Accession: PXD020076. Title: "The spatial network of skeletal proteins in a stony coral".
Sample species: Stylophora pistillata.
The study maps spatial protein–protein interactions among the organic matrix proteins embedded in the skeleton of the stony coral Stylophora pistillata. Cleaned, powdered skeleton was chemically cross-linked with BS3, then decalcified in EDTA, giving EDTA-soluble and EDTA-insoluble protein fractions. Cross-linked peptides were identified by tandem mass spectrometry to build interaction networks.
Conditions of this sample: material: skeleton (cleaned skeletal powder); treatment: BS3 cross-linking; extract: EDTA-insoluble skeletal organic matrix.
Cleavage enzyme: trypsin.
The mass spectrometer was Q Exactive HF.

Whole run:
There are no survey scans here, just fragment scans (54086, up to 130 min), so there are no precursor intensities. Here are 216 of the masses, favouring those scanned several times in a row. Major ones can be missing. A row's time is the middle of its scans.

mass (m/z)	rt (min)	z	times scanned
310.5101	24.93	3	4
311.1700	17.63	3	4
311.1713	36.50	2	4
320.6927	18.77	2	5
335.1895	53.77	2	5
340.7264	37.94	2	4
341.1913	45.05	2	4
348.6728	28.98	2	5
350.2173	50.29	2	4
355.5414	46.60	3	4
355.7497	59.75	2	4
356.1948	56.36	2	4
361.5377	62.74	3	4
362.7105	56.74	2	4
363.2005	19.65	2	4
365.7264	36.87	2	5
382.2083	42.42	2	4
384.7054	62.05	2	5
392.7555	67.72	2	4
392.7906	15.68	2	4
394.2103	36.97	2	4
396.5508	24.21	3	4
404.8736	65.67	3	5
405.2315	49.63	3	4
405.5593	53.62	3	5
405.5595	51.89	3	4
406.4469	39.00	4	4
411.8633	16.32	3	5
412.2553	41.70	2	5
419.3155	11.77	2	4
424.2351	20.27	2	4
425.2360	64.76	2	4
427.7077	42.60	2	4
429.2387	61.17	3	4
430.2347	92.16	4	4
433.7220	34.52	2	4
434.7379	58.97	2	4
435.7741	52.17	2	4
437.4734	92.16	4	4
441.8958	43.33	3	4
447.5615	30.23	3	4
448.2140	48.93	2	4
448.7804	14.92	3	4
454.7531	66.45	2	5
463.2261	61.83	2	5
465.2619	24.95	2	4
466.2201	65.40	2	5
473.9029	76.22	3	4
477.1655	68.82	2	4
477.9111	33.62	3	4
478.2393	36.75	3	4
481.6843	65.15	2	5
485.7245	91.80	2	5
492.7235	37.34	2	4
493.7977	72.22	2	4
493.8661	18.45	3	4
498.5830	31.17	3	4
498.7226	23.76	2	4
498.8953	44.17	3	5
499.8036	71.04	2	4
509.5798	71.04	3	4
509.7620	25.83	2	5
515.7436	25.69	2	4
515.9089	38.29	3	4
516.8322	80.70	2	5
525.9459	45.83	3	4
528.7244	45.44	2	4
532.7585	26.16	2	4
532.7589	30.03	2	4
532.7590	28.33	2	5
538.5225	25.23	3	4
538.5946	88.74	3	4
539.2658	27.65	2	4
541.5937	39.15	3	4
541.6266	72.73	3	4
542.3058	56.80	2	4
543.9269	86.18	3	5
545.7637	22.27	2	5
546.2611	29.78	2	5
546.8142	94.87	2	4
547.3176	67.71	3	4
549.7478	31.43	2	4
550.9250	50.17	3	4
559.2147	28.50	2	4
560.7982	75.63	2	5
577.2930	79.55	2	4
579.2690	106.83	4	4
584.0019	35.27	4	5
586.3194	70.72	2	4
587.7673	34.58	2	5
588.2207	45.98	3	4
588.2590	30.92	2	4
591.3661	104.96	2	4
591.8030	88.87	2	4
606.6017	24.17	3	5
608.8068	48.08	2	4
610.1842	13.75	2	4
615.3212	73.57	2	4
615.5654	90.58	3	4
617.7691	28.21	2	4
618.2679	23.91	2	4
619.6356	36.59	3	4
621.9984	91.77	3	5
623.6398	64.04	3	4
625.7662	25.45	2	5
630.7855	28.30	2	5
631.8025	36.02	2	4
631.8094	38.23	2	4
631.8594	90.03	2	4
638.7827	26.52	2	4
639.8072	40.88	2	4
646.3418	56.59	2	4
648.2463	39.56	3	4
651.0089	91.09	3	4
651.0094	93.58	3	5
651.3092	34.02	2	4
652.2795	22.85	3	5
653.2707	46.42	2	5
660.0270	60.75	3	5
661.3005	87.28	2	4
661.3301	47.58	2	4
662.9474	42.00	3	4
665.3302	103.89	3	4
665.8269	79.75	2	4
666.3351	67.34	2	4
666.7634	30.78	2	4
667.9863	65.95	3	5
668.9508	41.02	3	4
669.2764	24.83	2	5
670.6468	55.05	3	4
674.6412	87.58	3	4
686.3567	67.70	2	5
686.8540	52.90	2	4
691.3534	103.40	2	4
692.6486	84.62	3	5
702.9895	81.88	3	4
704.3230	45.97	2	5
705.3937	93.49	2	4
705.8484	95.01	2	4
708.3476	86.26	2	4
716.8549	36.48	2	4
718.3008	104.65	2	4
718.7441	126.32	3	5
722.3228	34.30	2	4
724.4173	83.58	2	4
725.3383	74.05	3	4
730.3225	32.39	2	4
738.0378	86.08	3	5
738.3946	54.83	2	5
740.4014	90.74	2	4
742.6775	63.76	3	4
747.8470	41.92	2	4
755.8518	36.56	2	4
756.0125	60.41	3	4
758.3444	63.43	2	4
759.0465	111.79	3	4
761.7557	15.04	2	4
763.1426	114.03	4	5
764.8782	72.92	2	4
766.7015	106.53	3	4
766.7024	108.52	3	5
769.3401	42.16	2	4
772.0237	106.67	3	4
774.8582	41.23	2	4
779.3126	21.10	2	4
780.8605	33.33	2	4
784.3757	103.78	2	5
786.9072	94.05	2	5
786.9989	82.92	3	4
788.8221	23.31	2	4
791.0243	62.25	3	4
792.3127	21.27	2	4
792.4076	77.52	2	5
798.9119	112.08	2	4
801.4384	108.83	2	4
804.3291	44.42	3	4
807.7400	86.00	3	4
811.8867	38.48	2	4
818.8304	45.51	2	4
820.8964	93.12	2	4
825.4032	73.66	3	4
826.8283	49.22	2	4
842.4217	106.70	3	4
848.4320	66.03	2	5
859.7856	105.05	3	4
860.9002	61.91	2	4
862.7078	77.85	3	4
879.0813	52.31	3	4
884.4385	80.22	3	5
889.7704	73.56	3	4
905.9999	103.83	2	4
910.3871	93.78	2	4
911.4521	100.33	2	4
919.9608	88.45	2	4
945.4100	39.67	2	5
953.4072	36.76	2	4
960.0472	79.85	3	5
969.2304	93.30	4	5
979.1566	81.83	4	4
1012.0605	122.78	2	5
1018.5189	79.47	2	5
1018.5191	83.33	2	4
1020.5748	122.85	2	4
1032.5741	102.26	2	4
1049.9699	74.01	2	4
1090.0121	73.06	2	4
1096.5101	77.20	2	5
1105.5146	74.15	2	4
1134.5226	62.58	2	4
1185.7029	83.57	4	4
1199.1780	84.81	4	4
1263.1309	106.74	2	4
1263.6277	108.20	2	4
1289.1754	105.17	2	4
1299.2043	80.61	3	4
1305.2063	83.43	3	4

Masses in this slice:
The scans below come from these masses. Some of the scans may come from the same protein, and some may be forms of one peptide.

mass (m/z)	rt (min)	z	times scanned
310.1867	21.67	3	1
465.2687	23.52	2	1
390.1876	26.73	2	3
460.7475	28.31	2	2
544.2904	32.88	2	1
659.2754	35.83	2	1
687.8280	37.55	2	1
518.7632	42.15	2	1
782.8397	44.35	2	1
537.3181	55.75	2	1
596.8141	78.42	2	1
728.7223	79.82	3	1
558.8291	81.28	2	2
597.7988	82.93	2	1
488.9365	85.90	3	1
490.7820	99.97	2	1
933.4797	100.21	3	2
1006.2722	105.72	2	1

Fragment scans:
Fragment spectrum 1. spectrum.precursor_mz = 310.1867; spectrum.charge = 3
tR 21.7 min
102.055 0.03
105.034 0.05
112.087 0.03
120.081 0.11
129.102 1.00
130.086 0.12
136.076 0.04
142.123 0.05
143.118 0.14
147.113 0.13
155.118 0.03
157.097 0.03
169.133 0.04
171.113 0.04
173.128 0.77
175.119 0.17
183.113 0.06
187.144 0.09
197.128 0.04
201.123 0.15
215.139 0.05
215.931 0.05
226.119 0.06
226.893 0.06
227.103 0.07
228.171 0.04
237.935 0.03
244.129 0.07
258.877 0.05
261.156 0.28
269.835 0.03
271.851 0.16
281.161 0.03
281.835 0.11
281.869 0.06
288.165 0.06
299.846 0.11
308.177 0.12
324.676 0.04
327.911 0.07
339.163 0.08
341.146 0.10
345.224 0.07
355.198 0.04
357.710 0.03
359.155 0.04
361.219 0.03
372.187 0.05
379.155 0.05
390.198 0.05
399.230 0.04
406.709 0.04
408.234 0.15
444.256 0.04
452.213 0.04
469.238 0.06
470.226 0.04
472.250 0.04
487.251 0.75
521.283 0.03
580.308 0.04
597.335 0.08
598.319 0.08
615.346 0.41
Labelled peaks: immonium E (102.055), y1-18 (129.102), y1-17 (130.086), y1 (147.113), a2 (187.144), b2-18 (197.128), b2 (215.139), y4(2+) (244.129), y2 (261.156), y5(2+) (308.177), PEN internal (341.146), KPE internal (355.198), y6(2+) (357.710), y3-18 (372.187), y3 (390.198), y7-18(2+) (399.230), y7(2+) (408.234), y4-18 (469.238), y4-17 (470.226), y4 (487.251), y5-18 (597.335), y5-17 (598.319), y5 (615.346)
Leading candidate: ITVKPENK
How sure: confident
Other possibilities: none
Source protein: Contactin-1 (CNTN1, A0A2B4R631)

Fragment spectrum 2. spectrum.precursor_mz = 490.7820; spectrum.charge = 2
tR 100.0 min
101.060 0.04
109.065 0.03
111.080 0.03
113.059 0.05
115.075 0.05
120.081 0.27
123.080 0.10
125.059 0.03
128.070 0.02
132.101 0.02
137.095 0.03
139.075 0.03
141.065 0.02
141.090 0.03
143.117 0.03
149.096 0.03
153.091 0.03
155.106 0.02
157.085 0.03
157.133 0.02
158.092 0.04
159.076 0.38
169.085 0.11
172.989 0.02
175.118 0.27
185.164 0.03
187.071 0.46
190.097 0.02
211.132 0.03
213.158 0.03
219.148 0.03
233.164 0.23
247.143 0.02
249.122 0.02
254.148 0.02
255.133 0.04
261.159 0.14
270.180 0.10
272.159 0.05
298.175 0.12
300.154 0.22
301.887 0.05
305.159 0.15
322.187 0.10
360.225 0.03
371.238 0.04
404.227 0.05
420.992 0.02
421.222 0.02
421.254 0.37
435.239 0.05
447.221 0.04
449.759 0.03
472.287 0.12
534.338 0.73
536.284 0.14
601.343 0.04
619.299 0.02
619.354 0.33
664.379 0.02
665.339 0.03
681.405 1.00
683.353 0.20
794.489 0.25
Labelled peaks: immonium F (120.081), y1-17 (158.092), a2 (159.076), y1 (175.118), IV-28 internal (185.164), b2 (187.071), IV internal (213.158), VF-28 internal (219.148), LF-28 internal (233.164), VF internal (247.143), LF internal (261.159), a3 (272.159), b3 (300.154), y2-17 (305.159), y2 (322.187), FIV internal (360.225), y3-17 (404.227), y3 (421.254), b4 (447.221), y4 (534.338), y5-17 (664.379), y5 (681.405), y6 (794.489)
Leading candidate: N(+0.98)ALFIVFR
How sure: confident
Other possibilities: none
Source protein: Signal peptide, CUB and EGF-like domain-containing protein 1 (Scube1, A0A2B4RTK8)

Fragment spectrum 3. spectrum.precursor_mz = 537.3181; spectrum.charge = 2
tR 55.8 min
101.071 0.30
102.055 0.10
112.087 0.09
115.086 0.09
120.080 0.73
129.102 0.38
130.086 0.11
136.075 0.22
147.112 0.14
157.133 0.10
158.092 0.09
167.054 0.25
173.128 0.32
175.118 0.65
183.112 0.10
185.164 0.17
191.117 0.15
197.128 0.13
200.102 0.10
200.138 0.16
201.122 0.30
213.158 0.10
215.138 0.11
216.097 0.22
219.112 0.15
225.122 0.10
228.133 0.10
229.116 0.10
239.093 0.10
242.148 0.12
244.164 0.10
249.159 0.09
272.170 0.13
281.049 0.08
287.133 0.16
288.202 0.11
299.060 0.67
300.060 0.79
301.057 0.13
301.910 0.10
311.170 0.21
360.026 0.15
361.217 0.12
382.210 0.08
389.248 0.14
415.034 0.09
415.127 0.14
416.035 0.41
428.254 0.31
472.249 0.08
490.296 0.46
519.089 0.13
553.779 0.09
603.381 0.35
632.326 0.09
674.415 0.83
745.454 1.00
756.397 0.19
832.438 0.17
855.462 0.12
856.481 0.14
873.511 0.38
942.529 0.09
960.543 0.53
Labelled peaks: immonium Q (101.071), immonium R-17 (112.087), y1-17 (158.092), a2 (173.128), y1 (175.118), b2-18 (183.112), LT-18 internal (197.128), QA internal (200.102), b2 (201.122), LT internal (215.138), SQ internal (216.097), SQA internal (287.133), y2 (288.202), b3-18 (311.170), b4-18 (382.210), y3 (389.248), y8-18(2+) (428.254), y4 (490.296), y5 (603.381), y6 (674.415), y7 (745.454), y8-17 (856.481), y8 (873.511), y9-18 (942.529), y9 (960.543)
Leading candidate: ISQAALTTLR
How sure: confident
Other possibilities: none
Source protein: MACPF domain-containing protein (AWC38_SpisGene8915, A0A2B4SBI8)

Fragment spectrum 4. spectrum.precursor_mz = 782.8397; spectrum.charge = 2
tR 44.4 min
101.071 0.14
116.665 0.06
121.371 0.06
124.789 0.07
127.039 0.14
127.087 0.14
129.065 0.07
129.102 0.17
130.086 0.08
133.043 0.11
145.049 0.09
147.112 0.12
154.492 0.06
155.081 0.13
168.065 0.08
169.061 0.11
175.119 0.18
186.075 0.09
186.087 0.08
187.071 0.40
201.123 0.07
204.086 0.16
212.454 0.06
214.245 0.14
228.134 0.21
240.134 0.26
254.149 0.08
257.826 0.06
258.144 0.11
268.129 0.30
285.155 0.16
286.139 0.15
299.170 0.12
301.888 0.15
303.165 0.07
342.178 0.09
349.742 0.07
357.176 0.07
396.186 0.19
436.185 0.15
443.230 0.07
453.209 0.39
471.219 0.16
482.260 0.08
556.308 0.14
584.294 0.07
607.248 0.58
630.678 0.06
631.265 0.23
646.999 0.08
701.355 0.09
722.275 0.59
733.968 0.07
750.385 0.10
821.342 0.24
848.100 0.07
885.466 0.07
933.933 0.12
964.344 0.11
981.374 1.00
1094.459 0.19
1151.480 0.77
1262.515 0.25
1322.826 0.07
Labelled peaks: immonium Q (101.071), y1-18 (129.102), y1-17 (130.086), immonium C(cam) (133.043), y1 (147.112), b2-18 (169.061), QG internal (186.087), b2 (187.071), VQ internal (228.134), a3 (258.144), b3-18 (268.129), GVQ internal (285.155), b3 (286.139), QGI internal (299.170), GVQG internal (342.178), b4-18 (396.186), y3 (436.185), b5-18 (453.209), b5 (471.219), y5 (607.248), y11-18(2+) (631.265), y6 (722.275), y7 (821.342), y8-17 (964.344), y8 (981.374), y9 (1094.459), y10 (1151.480), y11-17 (1262.515)
Leading candidate: EGVQGIC(+57.02)VN(+0.98)GNC(+57.02)EK
How sure: confident
Other possibilities: none
Source protein: ADAM 17-like protease (Tace, A0A2B4SEW7)

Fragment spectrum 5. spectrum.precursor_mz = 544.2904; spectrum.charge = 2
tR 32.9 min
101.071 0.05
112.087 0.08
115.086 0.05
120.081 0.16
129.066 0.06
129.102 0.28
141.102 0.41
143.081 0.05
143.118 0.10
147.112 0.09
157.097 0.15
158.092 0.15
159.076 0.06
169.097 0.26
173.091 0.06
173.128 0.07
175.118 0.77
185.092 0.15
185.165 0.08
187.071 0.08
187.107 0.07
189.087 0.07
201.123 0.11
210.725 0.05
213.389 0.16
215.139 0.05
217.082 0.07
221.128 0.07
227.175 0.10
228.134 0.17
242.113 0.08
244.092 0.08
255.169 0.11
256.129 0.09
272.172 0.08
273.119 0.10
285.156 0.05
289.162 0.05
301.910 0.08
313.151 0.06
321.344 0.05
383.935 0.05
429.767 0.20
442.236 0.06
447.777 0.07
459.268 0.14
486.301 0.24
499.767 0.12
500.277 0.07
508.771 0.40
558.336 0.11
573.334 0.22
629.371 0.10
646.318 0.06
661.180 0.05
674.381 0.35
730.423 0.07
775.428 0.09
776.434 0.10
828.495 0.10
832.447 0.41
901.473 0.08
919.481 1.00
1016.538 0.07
Labelled peaks: immonium R-17 (112.087), a2 (141.102), PS-28 internal (157.097), y1-17 (158.092), GT internal (159.076), b2 (169.097), y1 (175.118), PS internal (185.092), TS internal (189.087), LT internal (215.139), a3 (228.134), PSG internal (242.113), b3 (256.129), a4 (285.156), b4 (313.151), y4 (486.301), y10-18(2+) (499.767), y10(2+) (508.771), y5 (573.334), y6 (674.381), y7 (775.428), y8 (832.447), y9-18 (901.473), y9 (919.481), y10 (1016.538)
Leading candidate: APSGTTSPLTR
How sure: confident
Other possibilities: none
Source protein: Furin-1 (furin, A0A2B4SH58)

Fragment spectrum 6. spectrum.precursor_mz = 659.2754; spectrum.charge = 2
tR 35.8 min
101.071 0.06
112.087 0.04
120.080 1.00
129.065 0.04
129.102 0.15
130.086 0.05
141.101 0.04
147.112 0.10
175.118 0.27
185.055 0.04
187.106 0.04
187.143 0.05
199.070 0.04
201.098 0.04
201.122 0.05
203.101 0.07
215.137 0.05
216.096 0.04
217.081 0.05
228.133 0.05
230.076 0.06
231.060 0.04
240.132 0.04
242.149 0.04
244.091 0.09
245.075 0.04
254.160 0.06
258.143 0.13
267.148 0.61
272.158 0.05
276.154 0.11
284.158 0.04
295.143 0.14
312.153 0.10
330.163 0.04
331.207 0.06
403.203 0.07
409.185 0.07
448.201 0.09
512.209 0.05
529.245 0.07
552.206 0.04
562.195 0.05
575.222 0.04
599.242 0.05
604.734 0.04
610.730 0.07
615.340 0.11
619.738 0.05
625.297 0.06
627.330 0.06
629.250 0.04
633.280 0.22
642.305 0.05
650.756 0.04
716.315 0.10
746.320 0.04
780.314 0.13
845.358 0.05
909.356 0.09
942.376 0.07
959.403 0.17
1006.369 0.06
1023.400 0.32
Labelled peaks: immonium Q (101.071), immonium F (120.080), y1-18 (129.102), y1-17 (130.086), y1 (147.112), NE-28 internal (216.096), DE-28 internal (217.081), NE internal (244.091), DE internal (245.075), y2-18 (258.143), a2 (267.148), y2 (276.154), b2 (295.143), b3 (409.185), y4 (448.201), y6 (633.280), prec-17(2+) (650.756), y7-64 (716.315), y7 (780.314), y8-64 (845.358), y8 (909.356), y9-64 (959.403), y9-17 (1006.369), y9 (1023.400)
Leading candidate: FFNEM(+15.99)GQGDEK
How sure: confident
Other possibilities: none
Source protein: ADAM 17-like protease (Tace, A0A2B4SEW7)

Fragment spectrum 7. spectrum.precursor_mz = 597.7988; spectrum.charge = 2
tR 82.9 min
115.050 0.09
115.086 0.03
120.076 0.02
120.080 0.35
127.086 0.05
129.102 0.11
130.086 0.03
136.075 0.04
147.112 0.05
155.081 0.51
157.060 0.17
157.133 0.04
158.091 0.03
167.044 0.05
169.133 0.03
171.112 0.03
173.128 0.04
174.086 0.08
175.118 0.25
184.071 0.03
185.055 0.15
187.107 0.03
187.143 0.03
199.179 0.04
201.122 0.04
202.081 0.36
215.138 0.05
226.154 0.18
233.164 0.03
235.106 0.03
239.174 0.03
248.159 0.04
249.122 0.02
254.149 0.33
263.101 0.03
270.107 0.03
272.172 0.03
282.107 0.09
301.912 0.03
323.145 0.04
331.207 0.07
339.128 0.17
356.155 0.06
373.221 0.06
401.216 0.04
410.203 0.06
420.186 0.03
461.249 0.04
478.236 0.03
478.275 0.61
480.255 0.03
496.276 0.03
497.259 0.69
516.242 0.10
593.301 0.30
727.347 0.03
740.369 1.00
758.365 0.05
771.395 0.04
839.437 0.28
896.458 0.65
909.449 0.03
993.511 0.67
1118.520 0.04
Labelled peaks: immonium F (120.080), PG-28 internal (127.086), PG internal (155.081), y1-17 (158.091), a2 (174.086), y1 (175.118), b2-18 (184.071), b2-17 (185.055), b2 (202.081), FD-28 internal (235.106), PGV internal (254.149), FD internal (263.101), b3-17 (282.107), y3 (331.207), b4-17 (339.128), b4 (356.155), PGVF internal (401.216), y4-17 (461.249), y4 (478.275), y9(2+) (497.259), PGVFD internal (516.242), y5 (593.301), y6 (740.369), y7 (839.437), y8 (896.458), y9 (993.511)
Leading candidate: SNPGVFDFGVR
How sure: confident
Other possibilities: none
Source protein: MACPF domain-containing protein (AWC38_SpisGene8915, A0A2B4SBI8)

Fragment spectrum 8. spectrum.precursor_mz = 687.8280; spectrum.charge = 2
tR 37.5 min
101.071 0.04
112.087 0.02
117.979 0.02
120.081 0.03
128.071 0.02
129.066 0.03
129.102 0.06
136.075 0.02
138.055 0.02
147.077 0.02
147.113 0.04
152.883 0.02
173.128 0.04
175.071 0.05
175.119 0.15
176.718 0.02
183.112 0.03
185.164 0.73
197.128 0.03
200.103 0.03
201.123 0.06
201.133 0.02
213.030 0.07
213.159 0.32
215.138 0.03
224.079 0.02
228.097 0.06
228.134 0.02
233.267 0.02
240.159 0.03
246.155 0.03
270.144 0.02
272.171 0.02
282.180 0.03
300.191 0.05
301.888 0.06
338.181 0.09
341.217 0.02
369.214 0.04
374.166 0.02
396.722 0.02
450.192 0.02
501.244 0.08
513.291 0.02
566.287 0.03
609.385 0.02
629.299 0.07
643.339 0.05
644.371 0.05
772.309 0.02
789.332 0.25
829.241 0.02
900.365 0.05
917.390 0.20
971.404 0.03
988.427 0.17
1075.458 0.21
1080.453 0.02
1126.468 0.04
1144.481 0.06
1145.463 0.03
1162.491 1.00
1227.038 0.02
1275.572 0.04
Labelled peaks: immonium Q (101.071), immonium R-17 (112.087), immonium Y (136.075), SS-28 internal (147.077), IS-28 internal (173.128), SS internal (175.071), y1 (175.119), IS-18 internal (183.112), a2 (185.164), AQ internal (200.103), IS internal (201.123), b2 (213.159), b3-18 (282.180), b3 (300.191), y2 (338.181), b4-18 (369.214), SSAQ internal (374.166), y3 (501.244), y4 (629.299), y5-17 (772.309), y5 (789.332), y6-17 (900.365), y6 (917.390), y7-17 (971.404), y7 (988.427), y8 (1075.458), y9-18 (1144.481), y9-17 (1145.463), y9 (1162.491), y10 (1275.572)
Leading candidate: VISSAQC(+57.02)QYYR
How sure: confident
Other possibilities: none
Source protein: MACPF domain-containing protein (AWC38_SpisGene8915, A0A2B4SBI8)

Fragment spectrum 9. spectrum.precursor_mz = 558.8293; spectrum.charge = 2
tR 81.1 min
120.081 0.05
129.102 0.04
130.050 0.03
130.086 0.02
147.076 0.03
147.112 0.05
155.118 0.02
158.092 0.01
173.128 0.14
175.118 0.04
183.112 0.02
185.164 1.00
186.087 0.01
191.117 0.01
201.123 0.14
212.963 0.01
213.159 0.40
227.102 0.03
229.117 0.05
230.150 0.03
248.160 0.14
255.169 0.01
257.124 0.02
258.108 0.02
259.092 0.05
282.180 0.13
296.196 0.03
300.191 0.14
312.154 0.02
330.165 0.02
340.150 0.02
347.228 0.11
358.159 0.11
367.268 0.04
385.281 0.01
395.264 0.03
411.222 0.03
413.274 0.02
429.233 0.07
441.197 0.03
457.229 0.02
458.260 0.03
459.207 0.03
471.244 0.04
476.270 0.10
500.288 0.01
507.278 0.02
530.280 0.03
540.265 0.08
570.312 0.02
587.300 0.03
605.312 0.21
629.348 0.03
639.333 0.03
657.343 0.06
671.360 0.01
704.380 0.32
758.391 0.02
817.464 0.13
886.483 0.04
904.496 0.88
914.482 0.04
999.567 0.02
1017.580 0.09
Labelled peaks: y1-18 (129.102), y1-17 (130.086), y1 (147.112), LS-28 internal (173.128), LS-18 internal (183.112), a2 (185.164), LS internal (201.123), b2 (213.159), LD internal (229.117), y2-18 (230.150), y2 (248.160), b3-18 (282.180), b3 (300.191), DLT-18 internal (312.154), DLT internal (330.165), a4 (385.281), b4-18 (395.264), b4 (413.274), LSLD internal (429.233), LDID internal (457.229), y4-18 (458.260), y4 (476.270), y9-18(2+) (500.288), y6 (704.380), y7 (817.464), y8-18 (886.483), y8 (904.496), y9-18 (999.567), y9 (1017.580)
Leading candidate: VLSLDIDLTK
How sure: confident
Other possibilities: none
Source protein: Rhamnosyl O-methyltransferase (AWC38_SpisGene16302, A0A2B4RQ26)

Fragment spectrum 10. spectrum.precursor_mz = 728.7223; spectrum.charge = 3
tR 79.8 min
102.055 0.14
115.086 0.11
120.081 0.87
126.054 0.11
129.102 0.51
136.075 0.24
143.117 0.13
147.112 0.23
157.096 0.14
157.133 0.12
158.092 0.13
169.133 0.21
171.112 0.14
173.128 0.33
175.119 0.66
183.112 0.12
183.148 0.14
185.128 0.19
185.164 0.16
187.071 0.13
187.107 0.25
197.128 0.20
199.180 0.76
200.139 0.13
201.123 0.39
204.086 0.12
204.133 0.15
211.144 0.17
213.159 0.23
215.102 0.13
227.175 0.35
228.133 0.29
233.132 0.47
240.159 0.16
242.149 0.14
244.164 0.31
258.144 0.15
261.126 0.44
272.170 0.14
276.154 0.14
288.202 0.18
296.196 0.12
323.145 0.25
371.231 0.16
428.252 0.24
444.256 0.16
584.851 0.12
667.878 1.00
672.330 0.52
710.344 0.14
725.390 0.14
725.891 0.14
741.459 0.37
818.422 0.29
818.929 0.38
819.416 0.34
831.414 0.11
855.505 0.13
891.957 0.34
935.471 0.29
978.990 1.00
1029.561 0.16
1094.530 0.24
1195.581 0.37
Labelled peaks: nothing assigned
Leading candidate: unassigned

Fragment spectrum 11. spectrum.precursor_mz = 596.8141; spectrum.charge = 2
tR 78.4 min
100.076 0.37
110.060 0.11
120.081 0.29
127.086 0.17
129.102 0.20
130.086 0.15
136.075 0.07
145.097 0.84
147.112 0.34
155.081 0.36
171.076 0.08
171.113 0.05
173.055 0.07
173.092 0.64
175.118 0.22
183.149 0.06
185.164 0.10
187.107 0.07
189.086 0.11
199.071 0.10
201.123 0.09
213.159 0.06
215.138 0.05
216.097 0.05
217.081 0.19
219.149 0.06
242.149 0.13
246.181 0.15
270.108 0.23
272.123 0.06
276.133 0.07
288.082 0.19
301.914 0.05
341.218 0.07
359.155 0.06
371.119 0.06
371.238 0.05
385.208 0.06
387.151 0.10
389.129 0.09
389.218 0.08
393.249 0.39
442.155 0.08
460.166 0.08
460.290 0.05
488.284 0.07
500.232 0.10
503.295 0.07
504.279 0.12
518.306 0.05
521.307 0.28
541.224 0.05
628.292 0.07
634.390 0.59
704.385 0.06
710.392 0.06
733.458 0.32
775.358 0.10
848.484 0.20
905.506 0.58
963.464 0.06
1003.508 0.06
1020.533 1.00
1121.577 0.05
Labelled peaks: immonium F (120.081), y1-18 (129.102), y1-17 (130.086), a2 (145.097), y1 (147.112), b2-18 (155.081), DG internal (173.055), b2 (173.092), VL-28 internal (185.164), TD-28 internal (189.086), TD-18 internal (199.071), VL internal (213.159), TD internal (217.081), LQ internal (242.149), y2 (246.181), b3-18 (270.108), GDV internal (272.123), QF internal (276.133), DGD internal (288.082), VLQ internal (341.218), GDVL internal (385.208), DGDV internal (387.151), TDGD internal (389.129), LQF internal (389.218), y3 (393.249), b5-18 (442.155), b5 (460.166), VLQF internal (488.284), y4-18 (503.295), y4-17 (504.279), y4 (521.307), b6-18 (541.224), y5 (634.390), y6 (733.458), y7 (848.484), y8 (905.506), y9-17 (1003.508), y9 (1020.533), y10 (1121.577)
Leading candidate: ATDGDVLQFVK
How sure: confident
Other possibilities: none
Source protein: MACPF domain-containing protein (AWC38_SpisGene8915, A0A2B4SBI8)

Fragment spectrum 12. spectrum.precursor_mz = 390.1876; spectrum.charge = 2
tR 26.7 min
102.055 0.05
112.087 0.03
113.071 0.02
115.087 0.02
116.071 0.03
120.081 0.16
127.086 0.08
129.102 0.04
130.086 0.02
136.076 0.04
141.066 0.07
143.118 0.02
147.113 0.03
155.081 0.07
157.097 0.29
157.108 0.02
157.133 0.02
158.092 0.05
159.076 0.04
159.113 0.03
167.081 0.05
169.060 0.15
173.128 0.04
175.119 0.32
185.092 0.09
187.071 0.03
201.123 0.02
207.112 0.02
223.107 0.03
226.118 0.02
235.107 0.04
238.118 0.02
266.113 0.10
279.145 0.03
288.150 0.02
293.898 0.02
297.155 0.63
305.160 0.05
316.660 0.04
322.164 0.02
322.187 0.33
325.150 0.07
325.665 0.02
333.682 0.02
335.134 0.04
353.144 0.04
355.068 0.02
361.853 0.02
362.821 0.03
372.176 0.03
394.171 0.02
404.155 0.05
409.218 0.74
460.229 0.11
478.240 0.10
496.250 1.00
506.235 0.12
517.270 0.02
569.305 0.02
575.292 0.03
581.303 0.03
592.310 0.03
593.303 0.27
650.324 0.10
Labelled peaks: a1 (102.055), immonium R-17 (112.087), immonium F (120.081), GP-28 internal (127.086), GP internal (155.081), PS-28 internal (157.097), y1-18 (157.108), y1-17 (158.092), a2 (159.076), PS-18 internal (167.081), b2-18 (169.060), y1 (175.119), PS internal (185.092), b2 (187.071), SF-28 internal (207.112), SF internal (235.107), b3-18 (266.113), y5-18(2+) (288.150), y5(2+) (297.155), y2-17 (305.160), y6-18(2+) (316.660), y2 (322.187), y6(2+) (325.665), b4-18 (353.144), y3 (409.218), y4-18 (478.240), y4 (496.250), y5-18 (575.292), y5 (593.303), y6 (650.324)
Leading candidate: EGPSSFR
How sure: probable
Other possibilities: none
Source protein: Signal peptide, CUB and EGF-like domain-containing protein 1 (Scube1, A0A2B4RTK8)

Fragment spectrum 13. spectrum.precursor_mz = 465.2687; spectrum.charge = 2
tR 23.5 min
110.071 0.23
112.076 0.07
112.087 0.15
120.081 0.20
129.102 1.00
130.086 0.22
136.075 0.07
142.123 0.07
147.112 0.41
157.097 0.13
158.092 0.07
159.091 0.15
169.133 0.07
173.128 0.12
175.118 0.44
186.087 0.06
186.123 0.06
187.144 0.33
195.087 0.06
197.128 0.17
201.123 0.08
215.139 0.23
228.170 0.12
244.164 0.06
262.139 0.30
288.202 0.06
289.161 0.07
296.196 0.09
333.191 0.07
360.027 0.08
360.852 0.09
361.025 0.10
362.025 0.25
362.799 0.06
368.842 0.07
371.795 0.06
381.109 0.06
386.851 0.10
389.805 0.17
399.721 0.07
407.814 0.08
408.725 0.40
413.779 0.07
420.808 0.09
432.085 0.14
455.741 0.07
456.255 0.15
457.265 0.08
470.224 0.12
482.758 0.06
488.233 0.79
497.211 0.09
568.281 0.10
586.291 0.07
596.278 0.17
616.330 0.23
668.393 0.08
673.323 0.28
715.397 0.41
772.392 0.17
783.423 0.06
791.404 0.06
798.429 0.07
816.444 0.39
Relative to scan 1, this peptide measures about 0.98 Da heavier. Shared peaks include scan 1's b2 and y1. Shifted by that mass, divided by the ion's charge: that scan's y2 to 262.139, y4 to 488.233, y5 to 616.330, y7(2+) to 408.725.
Labelled peaks: y1-18 (129.102), y1-17 (130.086), y1 (147.112), TV-28 internal (173.128), a2 (187.144), b2-18 (197.128), TV internal (201.123), b2 (215.139), VK internal (228.170), y2 (262.139), b3-18 (296.196), y7-18(2+) (399.721), y7(2+) (408.725), y4-18 (470.224), y4 (488.233), y5 (616.330), b6 (668.393), y6 (715.397), b7 (783.423), y7-18 (798.429), y7 (816.444)
Leading candidate: ITVKPEN(+0.98)K
How sure: confident
Other possibilities: none
Source protein: Contactin-1 (CNTN1, A0A2B4R631)

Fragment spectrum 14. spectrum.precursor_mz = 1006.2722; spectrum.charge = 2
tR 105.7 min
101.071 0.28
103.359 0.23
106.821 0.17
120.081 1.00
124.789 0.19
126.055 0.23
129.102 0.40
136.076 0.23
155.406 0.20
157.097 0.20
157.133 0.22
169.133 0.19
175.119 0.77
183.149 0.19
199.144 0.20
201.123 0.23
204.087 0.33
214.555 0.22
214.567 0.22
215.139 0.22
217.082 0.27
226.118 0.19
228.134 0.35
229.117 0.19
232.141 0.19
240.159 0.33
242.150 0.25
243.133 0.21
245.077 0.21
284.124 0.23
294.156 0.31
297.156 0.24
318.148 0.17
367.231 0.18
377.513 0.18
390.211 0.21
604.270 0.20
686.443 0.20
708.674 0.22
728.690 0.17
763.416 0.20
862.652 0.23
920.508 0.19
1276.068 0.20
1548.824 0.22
Labelled peaks: nothing assigned
Leading candidate: no reliable match

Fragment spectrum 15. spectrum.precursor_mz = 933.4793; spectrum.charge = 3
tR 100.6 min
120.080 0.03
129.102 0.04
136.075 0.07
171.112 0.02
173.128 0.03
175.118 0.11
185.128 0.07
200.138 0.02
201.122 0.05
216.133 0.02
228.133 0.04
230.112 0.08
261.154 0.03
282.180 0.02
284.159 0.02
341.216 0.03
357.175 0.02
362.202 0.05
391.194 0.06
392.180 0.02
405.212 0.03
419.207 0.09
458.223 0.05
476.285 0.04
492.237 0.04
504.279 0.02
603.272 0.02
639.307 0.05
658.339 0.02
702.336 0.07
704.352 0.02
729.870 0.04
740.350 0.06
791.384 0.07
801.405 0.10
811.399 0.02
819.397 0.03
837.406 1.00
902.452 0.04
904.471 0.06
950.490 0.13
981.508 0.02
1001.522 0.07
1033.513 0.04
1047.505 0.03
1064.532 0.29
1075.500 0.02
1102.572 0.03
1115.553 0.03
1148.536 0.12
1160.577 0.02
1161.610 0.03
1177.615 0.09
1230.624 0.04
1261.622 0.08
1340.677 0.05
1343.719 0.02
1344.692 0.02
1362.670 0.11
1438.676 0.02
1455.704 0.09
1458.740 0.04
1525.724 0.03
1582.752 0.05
Labelled peaks: nothing assigned
Leading candidate: unidentified

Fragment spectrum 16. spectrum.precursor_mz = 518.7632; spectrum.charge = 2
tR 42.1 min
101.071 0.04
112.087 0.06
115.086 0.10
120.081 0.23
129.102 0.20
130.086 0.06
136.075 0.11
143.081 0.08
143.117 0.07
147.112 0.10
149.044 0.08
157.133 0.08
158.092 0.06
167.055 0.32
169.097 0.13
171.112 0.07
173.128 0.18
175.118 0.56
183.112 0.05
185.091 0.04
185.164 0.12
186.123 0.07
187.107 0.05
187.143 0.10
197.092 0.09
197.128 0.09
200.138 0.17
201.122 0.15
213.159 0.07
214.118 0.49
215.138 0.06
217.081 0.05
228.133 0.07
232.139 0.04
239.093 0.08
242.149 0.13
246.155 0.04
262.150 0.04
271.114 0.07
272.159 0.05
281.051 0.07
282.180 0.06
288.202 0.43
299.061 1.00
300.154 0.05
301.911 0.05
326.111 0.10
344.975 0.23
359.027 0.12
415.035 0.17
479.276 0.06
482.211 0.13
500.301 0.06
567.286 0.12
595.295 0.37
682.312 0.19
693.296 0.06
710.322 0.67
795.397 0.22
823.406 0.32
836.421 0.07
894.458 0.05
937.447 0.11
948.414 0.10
Labelled peaks: immonium R-17 (112.087), y1-17 (158.092), y1 (175.118), a2 (186.123), b2-17 (197.092), b2 (214.118), y2 (326.111), y3 (482.211), y4 (595.295), y5-17 (693.296), y5 (710.322), y6 (823.406), y7 (937.447)
Leading candidate: VNIDLRC(+47.98)R
How sure: probable
Other possibilities: none
Source protein: Contactin-1 (CNTN1, A0A2B4R631)

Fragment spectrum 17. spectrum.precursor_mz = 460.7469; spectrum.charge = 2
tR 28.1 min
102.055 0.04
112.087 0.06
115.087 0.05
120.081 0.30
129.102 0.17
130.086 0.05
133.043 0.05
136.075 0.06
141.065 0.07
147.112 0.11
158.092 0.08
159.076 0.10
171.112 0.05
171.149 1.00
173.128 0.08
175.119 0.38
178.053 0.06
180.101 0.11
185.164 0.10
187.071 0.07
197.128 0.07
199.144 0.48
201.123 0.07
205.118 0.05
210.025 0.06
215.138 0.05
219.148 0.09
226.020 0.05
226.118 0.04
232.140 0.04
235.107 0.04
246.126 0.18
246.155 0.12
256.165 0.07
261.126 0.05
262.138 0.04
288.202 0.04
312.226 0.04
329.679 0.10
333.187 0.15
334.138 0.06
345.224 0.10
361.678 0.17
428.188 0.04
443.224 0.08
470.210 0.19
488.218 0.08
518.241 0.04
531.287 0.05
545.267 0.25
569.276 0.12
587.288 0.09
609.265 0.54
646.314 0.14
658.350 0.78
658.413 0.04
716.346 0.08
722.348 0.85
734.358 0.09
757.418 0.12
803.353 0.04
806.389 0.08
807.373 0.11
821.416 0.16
Labelled peaks: immonium E (102.055), immonium R-17 (112.087), SA-18 internal (141.065), y1-17 (158.092), SA internal (159.076), a2 (171.149), y1 (175.119), b2 (199.144), y2 (246.155), IM(+15.99) internal (261.126), b3 (312.226), y6-64(2+) (329.679), y3 (333.187), y6(2+) (361.678), y5-64 (545.267), y5 (609.265), y6-64 (658.350), y6 (722.348), y7-64 (757.418), y7 (821.416)
Leading candidate: VVIM(+15.99)ESAR
How sure: confident
Other possibilities: none
Source protein: Signal peptide, CUB and EGF-like domain-containing protein 1 (Scube1, A0A2B4RTK8)

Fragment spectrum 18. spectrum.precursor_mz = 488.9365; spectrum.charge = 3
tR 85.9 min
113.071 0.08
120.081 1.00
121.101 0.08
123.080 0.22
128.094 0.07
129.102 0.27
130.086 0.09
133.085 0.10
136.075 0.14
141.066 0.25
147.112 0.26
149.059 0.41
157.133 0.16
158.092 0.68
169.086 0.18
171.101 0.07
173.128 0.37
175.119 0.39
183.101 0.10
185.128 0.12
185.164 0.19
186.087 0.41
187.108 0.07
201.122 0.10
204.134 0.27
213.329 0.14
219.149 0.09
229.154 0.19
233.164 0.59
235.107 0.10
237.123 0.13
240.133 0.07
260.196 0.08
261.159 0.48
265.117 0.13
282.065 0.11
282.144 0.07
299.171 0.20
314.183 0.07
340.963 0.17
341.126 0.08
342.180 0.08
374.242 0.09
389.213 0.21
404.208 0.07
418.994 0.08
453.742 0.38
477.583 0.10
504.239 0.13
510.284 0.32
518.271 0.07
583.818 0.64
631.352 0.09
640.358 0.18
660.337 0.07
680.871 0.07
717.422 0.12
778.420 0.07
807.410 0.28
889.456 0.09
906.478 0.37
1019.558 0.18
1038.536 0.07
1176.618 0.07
Labelled peaks: immonium F (120.081), y1-18 (129.102), y1-17 (130.086), y1 (147.112), AL-28 internal (157.133), a2 (158.092), AL internal (185.128), b2 (186.087), y2-17 (187.108), y2 (204.134), LF-28 internal (233.164), LF internal (261.159), b3-17 (282.144), b3 (299.171), y3-18 (314.183), LFI internal (374.242), y4 (389.213), y7(2+) (404.208), y8(2+) (453.742), y5 (504.239), y9(2+) (510.284), VFRD internal (518.271), y10(2+) (583.818), y11-18(2+) (631.352), y11(2+) (640.358), y6 (660.337), y7 (807.410), y8-17 (889.456), y8 (906.478), y9 (1019.558)
Leading candidate: NALFIVFRDGQGK
How sure: confident
Other possibilities: none
Source protein: Signal peptide, CUB and EGF-like domain-containing protein 1 (Scube1, A0A2B4RTK8)

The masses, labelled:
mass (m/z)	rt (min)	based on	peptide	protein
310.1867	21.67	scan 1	ITVKPENK	CNTN1
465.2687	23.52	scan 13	ITVKPEN(+0.98)K	CNTN1
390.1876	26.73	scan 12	EGPSSFR	Scube1
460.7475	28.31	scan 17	VVIM(+15.99)ESAR	Scube1
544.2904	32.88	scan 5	APSGTTSPLTR	furin
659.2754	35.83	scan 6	FFNEM(+15.99)GQGDEK	Tace
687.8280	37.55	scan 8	VISSAQC(+57.02)QYYR	MACPF domain-containing protein (A0A2B4SBI8)
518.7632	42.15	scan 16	VNIDLRC(+47.98)R	CNTN1
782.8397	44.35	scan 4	EGVQGIC(+57.02)VN(+0.98)GNC(+57.02)EK	Tace
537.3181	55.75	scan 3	ISQAALTTLR	MACPF domain-containing protein (A0A2B4SBI8)
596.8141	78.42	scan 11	ATDGDVLQFVK	MACPF domain-containing protein (A0A2B4SBI8)
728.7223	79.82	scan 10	unassigned	-
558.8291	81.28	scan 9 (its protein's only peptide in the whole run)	VLSLDIDLTK	Rhamnosyl O-methyltransferase (A0A2B4RQ26) (rests on one peptide)
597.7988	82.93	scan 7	SNPGVFDFGVR	MACPF domain-containing protein (A0A2B4SBI8)
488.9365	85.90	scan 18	NALFIVFRDGQGK	Scube1
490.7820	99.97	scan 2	N(+0.98)ALFIVFR	Scube1
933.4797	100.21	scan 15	unassigned	-
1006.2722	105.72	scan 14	unassigned	-

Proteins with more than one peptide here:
- Scans 1, 13 and 16: 2 peptides of Contactin-1 (CNTN1, A0A2B4R631). These scans cover residues 247-254 and 260-267 of its 371 residues.
- Scans 2, 12, 17 and 18: 4 peptides of Signal peptide, CUB and EGF-like domain-containing protein 1 (Scube1, A0A2B4RTK8). These scans cover residues 68-75 and 122-141 of its 1257 residues.
- Scans 3, 7, 8 and 11: 4 peptides of MACPF domain-containing protein (AWC38_SpisGene8915, A0A2B4SBI8). These scans cover residues 314-324, 455-465, 492-502 and 524-533 of its 810 residues.
- Scans 4 and 6: 2 peptides of ADAM 17-like protease (Tace, A0A2B4SEW7). These scans cover residues 229-239 and 612-625 of its 752 residues.